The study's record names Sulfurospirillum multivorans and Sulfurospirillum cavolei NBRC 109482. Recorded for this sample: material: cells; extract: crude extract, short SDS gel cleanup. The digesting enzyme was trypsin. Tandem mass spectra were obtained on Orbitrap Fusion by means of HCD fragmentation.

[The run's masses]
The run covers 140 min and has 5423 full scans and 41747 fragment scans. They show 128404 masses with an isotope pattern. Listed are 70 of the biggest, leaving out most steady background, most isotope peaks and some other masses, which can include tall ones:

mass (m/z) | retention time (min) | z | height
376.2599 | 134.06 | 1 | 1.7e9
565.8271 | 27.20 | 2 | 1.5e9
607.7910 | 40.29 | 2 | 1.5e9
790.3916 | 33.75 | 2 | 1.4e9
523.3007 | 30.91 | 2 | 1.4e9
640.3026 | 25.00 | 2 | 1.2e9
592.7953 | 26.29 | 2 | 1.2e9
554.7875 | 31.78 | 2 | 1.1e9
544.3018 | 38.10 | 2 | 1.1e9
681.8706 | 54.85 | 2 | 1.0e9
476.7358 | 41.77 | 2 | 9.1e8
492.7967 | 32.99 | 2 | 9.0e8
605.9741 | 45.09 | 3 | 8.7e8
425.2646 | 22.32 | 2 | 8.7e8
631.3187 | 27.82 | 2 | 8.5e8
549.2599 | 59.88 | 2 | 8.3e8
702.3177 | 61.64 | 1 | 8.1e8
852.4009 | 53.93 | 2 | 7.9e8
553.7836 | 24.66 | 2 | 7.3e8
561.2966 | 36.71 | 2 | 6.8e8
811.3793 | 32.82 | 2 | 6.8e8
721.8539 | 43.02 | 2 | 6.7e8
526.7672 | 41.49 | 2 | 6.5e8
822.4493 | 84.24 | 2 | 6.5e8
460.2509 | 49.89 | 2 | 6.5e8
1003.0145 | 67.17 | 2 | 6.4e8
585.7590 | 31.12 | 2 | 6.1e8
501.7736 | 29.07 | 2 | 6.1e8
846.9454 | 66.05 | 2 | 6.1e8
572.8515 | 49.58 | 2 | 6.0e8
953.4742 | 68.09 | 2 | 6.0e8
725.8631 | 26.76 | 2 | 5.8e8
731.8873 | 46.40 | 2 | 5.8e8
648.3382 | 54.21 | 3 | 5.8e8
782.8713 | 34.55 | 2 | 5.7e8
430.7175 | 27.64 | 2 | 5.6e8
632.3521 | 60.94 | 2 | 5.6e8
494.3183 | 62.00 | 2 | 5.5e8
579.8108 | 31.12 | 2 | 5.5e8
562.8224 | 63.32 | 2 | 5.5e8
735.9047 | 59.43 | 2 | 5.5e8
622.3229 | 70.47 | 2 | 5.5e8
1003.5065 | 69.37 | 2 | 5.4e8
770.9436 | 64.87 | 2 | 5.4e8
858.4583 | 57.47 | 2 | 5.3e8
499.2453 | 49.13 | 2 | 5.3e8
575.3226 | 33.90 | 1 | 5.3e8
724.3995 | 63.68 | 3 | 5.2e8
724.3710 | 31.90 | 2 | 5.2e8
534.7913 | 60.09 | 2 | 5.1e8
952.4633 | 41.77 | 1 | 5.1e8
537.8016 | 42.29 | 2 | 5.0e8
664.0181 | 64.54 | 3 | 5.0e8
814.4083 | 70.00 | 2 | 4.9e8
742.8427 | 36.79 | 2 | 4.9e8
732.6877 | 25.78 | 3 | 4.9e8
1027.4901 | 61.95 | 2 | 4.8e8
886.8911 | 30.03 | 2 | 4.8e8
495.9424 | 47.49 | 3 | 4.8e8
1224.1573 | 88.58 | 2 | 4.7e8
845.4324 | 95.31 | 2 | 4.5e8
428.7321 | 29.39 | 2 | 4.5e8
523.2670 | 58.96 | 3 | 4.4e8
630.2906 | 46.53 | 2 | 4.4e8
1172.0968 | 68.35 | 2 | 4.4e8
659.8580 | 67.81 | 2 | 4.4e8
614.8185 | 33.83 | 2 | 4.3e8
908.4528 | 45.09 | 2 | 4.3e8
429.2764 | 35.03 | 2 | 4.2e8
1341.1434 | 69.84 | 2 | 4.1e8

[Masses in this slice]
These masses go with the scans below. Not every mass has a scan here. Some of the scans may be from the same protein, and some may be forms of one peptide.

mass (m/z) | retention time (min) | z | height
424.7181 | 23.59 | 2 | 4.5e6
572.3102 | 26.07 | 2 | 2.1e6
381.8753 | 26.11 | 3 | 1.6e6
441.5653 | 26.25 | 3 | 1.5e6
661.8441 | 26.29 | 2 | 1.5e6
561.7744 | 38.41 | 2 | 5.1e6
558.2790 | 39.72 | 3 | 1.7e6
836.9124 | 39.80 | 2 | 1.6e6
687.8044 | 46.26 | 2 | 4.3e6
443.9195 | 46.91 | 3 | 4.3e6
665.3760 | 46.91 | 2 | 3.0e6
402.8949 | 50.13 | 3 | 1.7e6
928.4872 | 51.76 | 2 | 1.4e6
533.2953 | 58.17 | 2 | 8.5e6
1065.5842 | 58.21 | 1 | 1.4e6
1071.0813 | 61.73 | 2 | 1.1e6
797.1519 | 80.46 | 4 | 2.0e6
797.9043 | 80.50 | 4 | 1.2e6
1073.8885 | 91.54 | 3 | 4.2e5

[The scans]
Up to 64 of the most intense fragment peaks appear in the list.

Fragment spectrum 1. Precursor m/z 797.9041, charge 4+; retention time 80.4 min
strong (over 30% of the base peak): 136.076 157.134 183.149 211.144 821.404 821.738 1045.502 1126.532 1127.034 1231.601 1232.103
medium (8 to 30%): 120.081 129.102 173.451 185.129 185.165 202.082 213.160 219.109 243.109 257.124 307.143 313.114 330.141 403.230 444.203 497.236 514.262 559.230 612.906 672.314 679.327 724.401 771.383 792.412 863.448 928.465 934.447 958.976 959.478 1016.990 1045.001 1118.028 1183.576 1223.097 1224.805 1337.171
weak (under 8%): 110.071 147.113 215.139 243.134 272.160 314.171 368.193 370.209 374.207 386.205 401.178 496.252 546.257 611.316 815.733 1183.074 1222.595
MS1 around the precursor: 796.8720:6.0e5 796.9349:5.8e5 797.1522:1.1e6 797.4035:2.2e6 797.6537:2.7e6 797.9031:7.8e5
Sequence: ALSNQPIPIYGDGQNIRDWLYVLDHC(cam)K via the M+3 peak
Assignment confidence: very strong
Source protein: dTDP-glucose 4,6-dehydratase (rfbB1, A0AA86AMZ8)
Labelled peaks:
  147.113 y1+
  307.143 y2+
  444.203 y3+
  559.230 y4+
  672.314 y5+
  771.383 y6+
  934.447 y7+
  958.976 y15++
  1045.001 y17++
  1126.532 y18++
  1183.074 y19++
  1231.601 y20++
  821.404 y20+++
  185.129 b2+
  272.160 b3+
  386.205 b4+
  514.262 b5+
  611.316 b6+
  724.401 b7+
  129.102 y1-H2O+
  1118.028 y18-NH3++
  1222.595 y20-H2O++
  1223.097 y20-NH3++
  368.193 b4-H2O+
  496.252 b5-H2O+
  497.236 b5-NH3+
  157.134 a2+
  330.141 int(SNQ)
  374.207 int(PIY)
  546.257 int(PIYGD)
  110.071 immonium H
  136.076 immonium Y
  821.738 y20+++ isotope
  959.478 y15++ isotope
  1045.502 y17++ isotope
  1127.034 y18++ isotope
  1183.576 y19++ isotope
  1232.103 y20++ isotope

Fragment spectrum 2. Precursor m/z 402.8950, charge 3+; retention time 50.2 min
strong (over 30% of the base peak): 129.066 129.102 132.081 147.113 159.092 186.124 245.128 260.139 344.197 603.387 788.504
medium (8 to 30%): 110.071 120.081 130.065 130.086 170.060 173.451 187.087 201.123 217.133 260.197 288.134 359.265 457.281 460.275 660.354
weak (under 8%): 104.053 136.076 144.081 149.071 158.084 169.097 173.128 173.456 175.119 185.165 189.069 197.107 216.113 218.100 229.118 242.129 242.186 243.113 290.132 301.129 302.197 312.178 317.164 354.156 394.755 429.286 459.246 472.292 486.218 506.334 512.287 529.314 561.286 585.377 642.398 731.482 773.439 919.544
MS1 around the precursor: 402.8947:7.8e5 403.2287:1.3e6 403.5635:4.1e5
Sequence: TWMGKPFVLK
Assignment confidence: very strong
Source protein: dTDP-glucose 4,6-dehydratase (rfbB1, A0AA86AMZ8)
Labelled peaks:
  147.113 y1+
  260.197 y2+
  359.265 y3+
  506.334 y4+
  603.387 y5+
  302.197 y5++
  731.482 y6+
  788.504 y7+
  394.755 y7++
  919.544 y8+
  460.275 y8++
  288.134 b2+
  129.102 y1-H2O+
  130.086 y1-NH3+
  242.186 y2-H2O+
  260.139 a2+
  186.124 int(GK)
  189.069 int(MG)
  217.133 int(PF-CO)
  245.128 int(PF)
  317.164 int(MGK)
  344.197 int(PFV)
  457.281 int(PFVL)
  472.292 int(KPFV)
  104.053 immonium M
  120.081 immonium F
  159.092 immonium W

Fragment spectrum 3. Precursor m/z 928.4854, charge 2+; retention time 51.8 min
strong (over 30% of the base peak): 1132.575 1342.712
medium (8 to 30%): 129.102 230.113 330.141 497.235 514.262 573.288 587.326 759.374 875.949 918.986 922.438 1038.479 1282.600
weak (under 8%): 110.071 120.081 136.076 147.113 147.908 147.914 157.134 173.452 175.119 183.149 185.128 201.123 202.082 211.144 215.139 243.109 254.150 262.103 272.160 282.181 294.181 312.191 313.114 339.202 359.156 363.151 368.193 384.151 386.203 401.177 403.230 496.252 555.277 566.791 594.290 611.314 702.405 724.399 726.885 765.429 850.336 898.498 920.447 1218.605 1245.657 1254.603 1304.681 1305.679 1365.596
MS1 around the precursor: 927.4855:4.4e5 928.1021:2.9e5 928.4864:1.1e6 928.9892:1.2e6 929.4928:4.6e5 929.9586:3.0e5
Sequence: ALSNQPIPIYGDGQNIR
Assignment confidence: very strong
Source protein: dTDP-glucose 4,6-dehydratase (rfbB1, A0AA86AMZ8)
Labelled peaks:
  175.119 y1+
  587.326 y5+
  759.374 y7+
  922.438 y8+
  1132.575 y10+
  566.791 y10++
  1245.657 y11+
  1342.712 y12+
  185.128 b2+
  272.160 b3+
  386.203 b4+
  514.262 b5+
  611.314 b6+
  724.399 b7+
  726.885 y13-H2O++
  254.150 b3-H2O+
  368.193 b4-H2O+
  496.252 b5-H2O+
  497.235 b5-NH3+
  594.290 b6-NH3+
  157.134 a2+
  183.149 int(PI-CO)
  201.123 int(LS)
  202.082 int(SN)
  211.144 int(PI)
  243.109 int(NQ)
  330.141 int(SNQ)
  339.202 int(QPI)
  136.076 immonium Y

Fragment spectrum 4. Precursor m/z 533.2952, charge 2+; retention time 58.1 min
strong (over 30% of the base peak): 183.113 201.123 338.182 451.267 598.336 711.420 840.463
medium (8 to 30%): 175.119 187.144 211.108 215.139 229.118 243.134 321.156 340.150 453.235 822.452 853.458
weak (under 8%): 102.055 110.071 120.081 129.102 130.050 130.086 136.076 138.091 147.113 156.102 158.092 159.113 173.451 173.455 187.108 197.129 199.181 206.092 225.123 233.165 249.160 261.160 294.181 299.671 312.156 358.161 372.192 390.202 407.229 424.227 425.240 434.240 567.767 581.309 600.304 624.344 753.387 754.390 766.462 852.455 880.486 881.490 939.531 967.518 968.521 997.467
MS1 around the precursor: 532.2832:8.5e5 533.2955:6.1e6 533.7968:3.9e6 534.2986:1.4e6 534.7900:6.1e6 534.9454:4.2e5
Sequence: TLVESLFEK
Assignment confidence: strong
Source protein: dTDP-glucose 4,6-dehydratase (rfbB1, A0AA86AMZ8)
Labelled peaks:
  147.113 y1+
  215.139 b2+
  129.102 y1-H2O+
  130.086 y1-NH3+
  197.129 b2-H2O+
  425.240 b4-H2O+
  187.144 a2+
  102.055 immonium E
  120.081 immonium F

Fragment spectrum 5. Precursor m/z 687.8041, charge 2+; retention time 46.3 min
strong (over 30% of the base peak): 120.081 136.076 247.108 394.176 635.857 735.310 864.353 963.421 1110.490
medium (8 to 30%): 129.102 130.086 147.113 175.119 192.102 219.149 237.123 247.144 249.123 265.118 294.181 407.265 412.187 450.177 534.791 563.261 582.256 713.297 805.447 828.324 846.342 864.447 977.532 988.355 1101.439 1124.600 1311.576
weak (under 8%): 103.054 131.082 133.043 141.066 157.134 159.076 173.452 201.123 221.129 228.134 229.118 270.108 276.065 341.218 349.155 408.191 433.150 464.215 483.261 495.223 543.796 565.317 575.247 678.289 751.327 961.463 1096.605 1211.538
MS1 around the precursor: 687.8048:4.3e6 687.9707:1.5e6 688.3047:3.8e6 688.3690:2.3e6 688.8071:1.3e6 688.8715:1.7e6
Sequence: YTFVEGDIC(cam)DR
Assignment confidence: very strong
Source protein: dTDP-glucose 4,6-dehydratase (rfbB1, A0AA86AMZ8)
Labelled peaks:
  175.119 y1+
  450.177 y3+
  563.261 y4+
  678.289 y5+
  735.310 y6+
  864.353 y7+
  963.421 y8+
  1110.490 y9+
  1211.538 y10+
  265.118 b2+
  412.187 b3+
  433.150 y3-NH3+
  846.342 y7-H2O+
  247.108 b2-H2O+
  394.176 b3-H2O+
  237.123 a2+
  201.123 int(VE-CO)
  219.149 int(FV-CO)
  221.129 int(TF-CO)
  229.118 int(VE)
  247.144 int(FV)
  249.123 int(TF)
  276.065 int(C(cam)D)
  120.081 immonium F
  133.043 immonium C(cam)
  136.076 immonium Y

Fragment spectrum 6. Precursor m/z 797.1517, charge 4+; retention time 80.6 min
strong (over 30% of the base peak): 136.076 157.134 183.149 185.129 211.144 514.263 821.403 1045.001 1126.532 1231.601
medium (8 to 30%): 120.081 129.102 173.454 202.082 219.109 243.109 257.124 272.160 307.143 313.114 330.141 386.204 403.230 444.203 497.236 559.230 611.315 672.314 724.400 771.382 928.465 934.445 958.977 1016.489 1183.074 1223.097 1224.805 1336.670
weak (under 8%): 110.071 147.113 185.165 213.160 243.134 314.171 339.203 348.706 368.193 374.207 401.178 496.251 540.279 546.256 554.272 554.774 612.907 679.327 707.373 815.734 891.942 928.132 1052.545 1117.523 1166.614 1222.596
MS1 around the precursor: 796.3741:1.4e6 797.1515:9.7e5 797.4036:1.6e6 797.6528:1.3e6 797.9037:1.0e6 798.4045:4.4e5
Compared with scan 3, the neutral mass is about 1329.62 Da heavier. Recurring here: scan 3's b2+, b3+, b4+, b5+, b6+ and b7+. Shifted by that mass, divided by the ion's charge: scan 3's y10++ to 1231.601 (y20++ here).
Sequence: ALSNQPIPIYGDGQNIRDWLYVLDHC(cam)K
Assignment confidence: very strong
Source protein: dTDP-glucose 4,6-dehydratase (rfbB1, A0AA86AMZ8)
Labelled peaks:
  147.113 y1+
  307.143 y2+
  444.203 y3+
  559.230 y4+
  672.314 y5+
  771.382 y6+
  934.445 y7+
  958.977 y15++
  1016.489 y16++
  1045.001 y17++
  1126.532 y18++
  1183.074 y19++
  1231.601 y20++
  821.403 y20+++
  1336.670 y22++
  185.129 b2+
  272.160 b3+
  386.204 b4+
  514.263 b5+
  611.315 b6+
  724.400 b7+
  129.102 y1-H2O+
  1117.523 y18-H2O++
  1222.596 y20-H2O++
  1223.097 y20-NH3++
  368.193 b4-H2O+
  496.251 b5-H2O+
  497.236 b5-NH3+
  707.373 b7-NH3+
  157.134 a2+
  183.149 int(PI-CO)
  185.165 int(VL-CO)
  202.082 int(SN)
  211.144 int(PI)
  213.160 int(VL)
  243.109 int(NQ)
  330.141 int(SNQ)
  339.203 int(QPI)
  374.207 int(PIY)
  546.256 int(PIYGD)
  110.071 immonium H
  136.076 immonium Y

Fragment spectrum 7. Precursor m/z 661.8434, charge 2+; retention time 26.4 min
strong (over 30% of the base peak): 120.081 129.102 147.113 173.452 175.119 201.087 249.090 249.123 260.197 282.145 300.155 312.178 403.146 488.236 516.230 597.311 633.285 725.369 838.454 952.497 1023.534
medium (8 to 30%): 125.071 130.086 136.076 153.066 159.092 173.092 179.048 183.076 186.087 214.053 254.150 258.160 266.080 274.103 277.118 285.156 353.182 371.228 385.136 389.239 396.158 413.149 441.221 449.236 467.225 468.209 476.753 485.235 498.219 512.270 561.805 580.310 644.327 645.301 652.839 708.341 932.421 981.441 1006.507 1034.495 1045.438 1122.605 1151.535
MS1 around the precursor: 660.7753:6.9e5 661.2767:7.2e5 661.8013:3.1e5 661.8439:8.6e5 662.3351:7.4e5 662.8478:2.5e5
Sequence: EAVANLQGVEHR
Assignment confidence: very strong
Source protein: UDP-N-acetylmuramoyl-tripeptide--D-alanyl-D-alanine ligase (SMUL_1482, A0AA86ANA3)
Labelled peaks:
  175.119 y1+
  312.178 y2+
  441.221 y3+
  597.311 y5+
  725.369 y6+
  838.454 y7+
  952.497 y8+
  476.753 y8++
  1023.534 y9+
  512.270 y9++
  1122.605 y10+
  561.805 y10++
  201.087 b2+
  300.155 b3+
  485.235 b5+
  708.341 y6-NH3+
  1006.507 y9-NH3+
  183.076 b2-H2O+
  282.145 b3-H2O+
  353.182 b4-H2O+
  467.225 b5-H2O+
  468.209 b5-NH3+
  580.310 b6-H2O+
  173.092 a2+
  652.839 precursor-H2O++
  186.087 int(AN)
  285.156 int(VAN)

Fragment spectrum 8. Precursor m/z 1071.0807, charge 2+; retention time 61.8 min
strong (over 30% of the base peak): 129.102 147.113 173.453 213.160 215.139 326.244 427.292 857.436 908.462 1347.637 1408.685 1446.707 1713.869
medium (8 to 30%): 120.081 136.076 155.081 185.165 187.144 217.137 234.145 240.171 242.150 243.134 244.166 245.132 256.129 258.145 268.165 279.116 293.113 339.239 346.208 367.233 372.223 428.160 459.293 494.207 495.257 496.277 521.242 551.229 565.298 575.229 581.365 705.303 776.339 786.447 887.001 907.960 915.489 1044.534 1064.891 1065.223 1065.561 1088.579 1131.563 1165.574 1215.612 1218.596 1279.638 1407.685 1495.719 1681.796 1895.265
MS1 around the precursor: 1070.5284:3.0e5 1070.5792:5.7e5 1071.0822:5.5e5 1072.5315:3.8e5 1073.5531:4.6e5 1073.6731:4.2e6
Sequence: VIITPGIVESSEEANAALAQK via the M+1 peak
Assignment confidence: very strong
Source protein: UDP-N-acetylmuramoyl-tripeptide--D-alanyl-D-alanine ligase (SMUL_1482, A0AA86ANA3)
Labelled peaks:
  147.113 y1+
  346.208 y3+
  459.293 y4+
  786.447 y8+
  915.489 y9+
  1044.534 y10+
  1131.563 y11+
  1218.596 y12+
  1347.637 y13+
  1446.707 y14+
  1713.869 y17+
  857.436 y17++
  907.960 y18++
  213.160 b2+
  326.244 b3+
  427.292 b4+
  581.365 b6+
  129.102 y1-H2O+
  258.145 y2-NH3+
  185.165 a2+
  256.129 int(TPG)
  268.165 int(PGI)
  367.233 int(PGIV)
  496.277 int(PGIVE)
  908.462 y18++ isotope

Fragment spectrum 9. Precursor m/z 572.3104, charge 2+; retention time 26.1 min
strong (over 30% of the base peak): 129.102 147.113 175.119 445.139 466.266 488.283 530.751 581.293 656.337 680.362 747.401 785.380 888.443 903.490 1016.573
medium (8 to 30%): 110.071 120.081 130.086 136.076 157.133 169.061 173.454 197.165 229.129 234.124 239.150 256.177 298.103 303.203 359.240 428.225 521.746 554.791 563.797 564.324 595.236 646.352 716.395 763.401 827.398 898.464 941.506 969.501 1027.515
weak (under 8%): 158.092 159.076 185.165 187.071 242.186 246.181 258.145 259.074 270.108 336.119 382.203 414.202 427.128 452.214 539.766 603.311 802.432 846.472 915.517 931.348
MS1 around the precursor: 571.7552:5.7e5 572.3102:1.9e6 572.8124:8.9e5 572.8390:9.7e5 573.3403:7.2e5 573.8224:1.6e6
Sequence: VRGDIDEIAR
Assignment confidence: very strong
Source protein: UDP-N-acetylmuramoyl-tripeptide--D-alanyl-D-alanine ligase (SMUL_1482, A0AA86ANA3)
Labelled peaks:
  175.119 y1+
  359.240 y3+
  488.283 y4+
  603.311 y5+
  716.395 y6+
  888.443 y8+
  256.177 b2+
  428.225 b4+
  656.337 b6+
  785.380 b7+
  898.464 b8+
  969.501 b9+
  158.092 y1-NH3+
  229.129 y2-NH3+
  1027.515 y9-NH3+
  239.150 b2-NH3+
  941.506 a9+
  563.797 precursor-NH3++

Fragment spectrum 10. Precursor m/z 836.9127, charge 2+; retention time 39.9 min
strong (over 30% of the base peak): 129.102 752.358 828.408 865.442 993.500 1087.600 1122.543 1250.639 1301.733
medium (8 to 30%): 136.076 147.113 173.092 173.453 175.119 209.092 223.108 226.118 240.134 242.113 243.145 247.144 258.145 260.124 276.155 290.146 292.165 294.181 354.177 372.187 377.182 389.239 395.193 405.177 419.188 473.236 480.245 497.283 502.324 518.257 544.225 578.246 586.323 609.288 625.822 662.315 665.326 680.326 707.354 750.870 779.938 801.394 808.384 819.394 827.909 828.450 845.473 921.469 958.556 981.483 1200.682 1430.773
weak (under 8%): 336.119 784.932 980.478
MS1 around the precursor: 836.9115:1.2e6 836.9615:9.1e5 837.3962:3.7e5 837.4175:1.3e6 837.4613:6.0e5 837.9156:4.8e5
Sequence: ATSYKEQISFVEDR
Assignment confidence: very strong
Source protein: dTDP-glucose 4,6-dehydratase (rfbB1, A0AA86AMZ8)
Labelled peaks:
  175.119 y1+
  290.146 y2+
  419.188 y3+
  518.257 y4+
  665.326 y5+
  752.358 y6+
  865.442 y7+
  993.500 y8+
  1122.543 y9+
  1250.639 y10+
  625.822 y10++
  707.354 y11++
  750.870 y12++
  801.394 y13++
  173.092 b2+
  260.124 b3+
  680.326 b6+
  808.384 b7+
  921.469 b8+
  242.113 b3-H2O+
  405.177 b4-H2O+
  662.315 b6-H2O+
  827.909 precursor-H2O++
  240.134 int(KE-H2O)
  247.144 int(FV)
  258.145 int(KE)
  292.165 int(YK)
  480.245 int(TSYK)
  136.076 immonium Y
  828.408 precursor-H2O++ isotope
Probable co-eluting peptide: NKETIELNQTIIEK/2 at m/z 836.96, with y1+ 147.113, b2+ 243.145, y2+ 276.155, b3+ 372.187, y3+ 389.239, b4+ 473.236, y4+ 502.324, b5+ 586.323, b7+ 828.450, y7+ 845.473, y8+ 958.556, y9+ 1087.600, y10+ 1200.682, y11+ 1301.733, y12+ 1430.773

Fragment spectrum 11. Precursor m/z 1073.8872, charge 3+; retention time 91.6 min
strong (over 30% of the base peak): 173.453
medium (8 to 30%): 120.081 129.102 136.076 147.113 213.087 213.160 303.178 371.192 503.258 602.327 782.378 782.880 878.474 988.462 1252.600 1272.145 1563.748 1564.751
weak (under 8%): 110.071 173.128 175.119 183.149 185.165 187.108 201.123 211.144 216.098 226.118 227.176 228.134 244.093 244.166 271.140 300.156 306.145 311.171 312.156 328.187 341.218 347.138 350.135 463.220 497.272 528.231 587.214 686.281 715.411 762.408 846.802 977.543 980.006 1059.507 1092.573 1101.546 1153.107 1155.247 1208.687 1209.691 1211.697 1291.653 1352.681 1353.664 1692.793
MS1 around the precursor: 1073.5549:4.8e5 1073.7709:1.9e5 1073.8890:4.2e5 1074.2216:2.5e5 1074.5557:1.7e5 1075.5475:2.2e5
Sequence: SVNTLGGIIKDINESLPDVC(cam)DVYIVEAGAR via the M+2 peak
Assignment confidence: moderate
Not ruled out: SVNTLGGIIKDIN(deam)ESLPDVC(cam)DVYIVEAGAR via the M+1 peak, very weak
The 1 Da shift has two readings: isotope or deamidation.
Source protein: UDP-N-acetylmuramoyl-tripeptide--D-alanyl-D-alanine ligase (SMUL_1482, A0AA86ANA3)
Labelled peaks (top candidate):
  175.119 y1+
  303.178 y3+
  503.258 y5+
  602.327 y6+
  715.411 y7+
  878.474 y8+
  977.543 y9+
  1092.573 y10+
  1252.600 y11+
  1563.748 y14+
  782.378 y14++
  187.108 b2+
  1211.697 b12+
  497.272 b5-H2O+
  762.408 b15-H2O++
  228.134 int(LGG)
  300.156 int(VEA)
  312.156 int(PDV)
  341.218 int(LGGI)
  587.214 int(PDVC(cam)D)
  686.281 int(PDVC(cam)DV)
  136.076 immonium Y
  782.880 y14++ isotope
  1564.751 y14+ isotope

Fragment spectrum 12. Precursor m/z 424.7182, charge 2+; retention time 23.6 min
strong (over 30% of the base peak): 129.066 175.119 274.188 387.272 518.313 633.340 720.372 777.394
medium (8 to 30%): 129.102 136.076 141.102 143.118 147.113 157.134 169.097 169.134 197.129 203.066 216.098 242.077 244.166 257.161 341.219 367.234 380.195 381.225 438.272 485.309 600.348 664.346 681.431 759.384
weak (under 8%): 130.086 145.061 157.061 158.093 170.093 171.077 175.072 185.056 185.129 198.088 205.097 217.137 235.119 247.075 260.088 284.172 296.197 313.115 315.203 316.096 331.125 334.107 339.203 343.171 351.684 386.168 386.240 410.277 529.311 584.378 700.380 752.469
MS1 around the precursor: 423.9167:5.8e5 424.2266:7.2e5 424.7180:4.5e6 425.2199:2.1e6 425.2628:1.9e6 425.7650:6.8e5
Sequence: AGSDMIVR
Assignment confidence: very strong
Source protein: dTDP-glucose 4,6-dehydratase (rfbB1, A0AA86AMZ8)
Labelled peaks:
  175.119 y1+
  274.188 y2+
  387.272 y3+
  518.313 y4+
  633.340 y5+
  720.372 y6+
  777.394 y7+
  129.066 b2+
  216.098 b3+
  331.125 b4+
  158.093 y1-NH3+
  257.161 y2-NH3+
  351.684 y6-H2O++
  759.384 y7-H2O+
  380.195 y7-H2O++
  198.088 b3-H2O+
  313.115 b4-H2O+
  145.061 int(GS)
  175.072 int(SD-CO)
  185.056 int(SD-H2O)
  203.066 int(SD)
  242.077 int(GSD-H2O)
  247.075 int(DM)
  260.088 int(GSD)
  316.096 int(SDM-H2O)
  334.107 int(SDM)

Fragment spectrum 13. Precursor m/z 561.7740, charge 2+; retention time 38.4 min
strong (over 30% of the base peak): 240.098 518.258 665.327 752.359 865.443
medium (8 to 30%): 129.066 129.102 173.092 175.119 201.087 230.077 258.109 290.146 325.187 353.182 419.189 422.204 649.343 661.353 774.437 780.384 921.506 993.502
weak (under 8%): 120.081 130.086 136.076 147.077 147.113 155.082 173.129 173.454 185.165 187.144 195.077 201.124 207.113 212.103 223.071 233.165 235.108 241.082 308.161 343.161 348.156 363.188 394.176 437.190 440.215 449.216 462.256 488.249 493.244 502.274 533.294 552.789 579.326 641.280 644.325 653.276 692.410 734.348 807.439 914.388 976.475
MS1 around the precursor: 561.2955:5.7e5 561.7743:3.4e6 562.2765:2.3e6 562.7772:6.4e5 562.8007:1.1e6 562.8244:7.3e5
Compared with scan 10, the neutral mass is about 550.28 Da lighter. The peaks in common include that scan's y1+, y2+, y3+, y4+, y5+, y6+, y7+ and y8+. Shifted by that mass: that scan's b7+ to 258.109 (b2+ here).
Sequence: EQISFVEDR
Assignment confidence: very strong
Source protein: dTDP-glucose 4,6-dehydratase (rfbB1, A0AA86AMZ8)
Labelled peaks:
  175.119 y1+
  290.146 y2+
  419.189 y3+
  518.258 y4+
  665.327 y5+
  752.359 y6+
  865.443 y7+
  993.502 y8+
  258.109 b2+
  734.348 y6-H2O+
  976.475 y8-NH3+
  488.249 y8-H2O++
  240.098 b2-H2O+
  241.082 b2-NH3+
  353.182 b3-H2O+
  440.215 b4-H2O+
  173.129 int(IS-CO)
  201.124 int(IS)
  207.113 int(SF-CO)
  235.108 int(SF)
  120.081 immonium F
Probable co-eluting peptide: AEFIQAVSEK/2 at m/z 561.30, with y1+ 147.113, b2+ 201.087, b3+ 348.156, y3+ 363.188, y4+ 462.256, y5+ 533.294, y6+ 661.353, y7+ 774.437, y8+ 921.506

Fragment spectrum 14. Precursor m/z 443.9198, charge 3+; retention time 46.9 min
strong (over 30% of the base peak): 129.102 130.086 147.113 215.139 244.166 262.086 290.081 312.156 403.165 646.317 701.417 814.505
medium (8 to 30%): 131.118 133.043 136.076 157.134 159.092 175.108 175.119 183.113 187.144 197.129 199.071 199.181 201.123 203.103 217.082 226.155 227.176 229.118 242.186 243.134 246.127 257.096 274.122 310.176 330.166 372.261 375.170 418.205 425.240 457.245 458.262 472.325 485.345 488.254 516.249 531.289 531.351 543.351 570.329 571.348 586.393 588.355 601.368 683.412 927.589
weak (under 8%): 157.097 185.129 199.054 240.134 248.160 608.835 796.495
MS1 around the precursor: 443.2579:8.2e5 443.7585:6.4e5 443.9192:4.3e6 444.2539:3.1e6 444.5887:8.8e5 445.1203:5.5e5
Sequence: IC(cam)EILDTLKPK
Assignment confidence: very strong
Source protein: dTDP-glucose 4,6-dehydratase (rfbB1, A0AA86AMZ8)
Labelled peaks:
  147.113 y1+
  244.166 y2+
  372.261 y3+
  485.345 y4+
  586.393 y5+
  701.417 y6+
  814.505 y7+
  927.589 y8+
  608.835 y10++
  274.122 b2+
  403.165 b3+
  516.249 b4+
  129.102 y1-H2O+
  130.086 y1-NH3+
  226.155 y2-H2O+
  683.412 y6-H2O+
  796.495 y7-H2O+
  246.127 a2+
  375.170 a3+
  488.254 a4+
  312.156 int(LDT-H2O)
  330.166 int(LDT)
  458.262 int(DTLK)
  133.043 immonium C(cam)

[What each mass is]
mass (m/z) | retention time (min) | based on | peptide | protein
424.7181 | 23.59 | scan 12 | AGSDMIVR | rfbB1
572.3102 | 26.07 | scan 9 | VRGDIDEIAR | UDP-N-acetylmuramoyl-tripeptide--D-alanyl-D-alanine ligase (A0AA86ANA3)
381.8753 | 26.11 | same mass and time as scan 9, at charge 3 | VRGDIDEIAR | UDP-N-acetylmuramoyl-tripeptide--D-alanyl-D-alanine ligase (A0AA86ANA3)
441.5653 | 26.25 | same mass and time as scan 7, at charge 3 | EAVANLQGVEHR | UDP-N-acetylmuramoyl-tripeptide--D-alanyl-D-alanine ligase (A0AA86ANA3)
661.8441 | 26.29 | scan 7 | EAVANLQGVEHR | UDP-N-acetylmuramoyl-tripeptide--D-alanyl-D-alanine ligase (A0AA86ANA3)
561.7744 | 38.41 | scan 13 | EQISFVEDR | rfbB1
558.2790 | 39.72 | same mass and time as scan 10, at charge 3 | ATSYKEQISFVEDR | rfbB1
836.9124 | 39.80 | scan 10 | ATSYKEQISFVEDR | rfbB1
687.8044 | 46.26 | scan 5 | YTFVEGDIC(cam)DR | rfbB1
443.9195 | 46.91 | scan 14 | IC(cam)EILDTLKPK | rfbB1
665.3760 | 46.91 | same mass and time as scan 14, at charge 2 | IC(cam)EILDTLKPK | rfbB1
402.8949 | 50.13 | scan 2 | TWMGKPFVLK | rfbB1
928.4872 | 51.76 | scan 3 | ALSNQPIPIYGDGQNIR | rfbB1
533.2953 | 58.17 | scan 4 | TLVESLFEK | rfbB1
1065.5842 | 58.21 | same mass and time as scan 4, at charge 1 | TLVESLFEK | rfbB1
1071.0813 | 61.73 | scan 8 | VIITPGIVESSEEANAALAQK via the M+1 peak | UDP-N-acetylmuramoyl-tripeptide--D-alanyl-D-alanine ligase (A0AA86ANA3)
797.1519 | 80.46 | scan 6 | ALSNQPIPIYGDGQNIRDWLYVLDHC(cam)K | rfbB1
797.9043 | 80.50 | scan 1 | ALSNQPIPIYGDGQNIRDWLYVLDHC(cam)K via the M+3 peak | rfbB1
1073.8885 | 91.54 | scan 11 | SVNTLGGIIKDINESLPDVC(cam)DVYIVEAGAR via the M+2 peak (uncertain) | UDP-N-acetylmuramoyl-tripeptide--D-alanyl-D-alanine ligase (A0AA86ANA3)

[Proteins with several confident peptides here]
- Scans 1, 2, 3, 4, 5, 6, 10, 12, 13 and 14: 9 peptides of dTDP-glucose 4,6-dehydratase (rfbB1, A0AA86AMZ8). These scans cover residues 56-75, 118-127, 170-177, 213-239 and 271-295 of its 340 residues.
- Scans 7, 8, 9 and 11: 4 peptides of UDP-N-acetylmuramoyl-tripeptide--D-alanyl-D-alanine ligase (SMUL_1482, A0AA86ANA3). These scans cover residues 191-230, 348-359 and 397-417 of its 478 residues.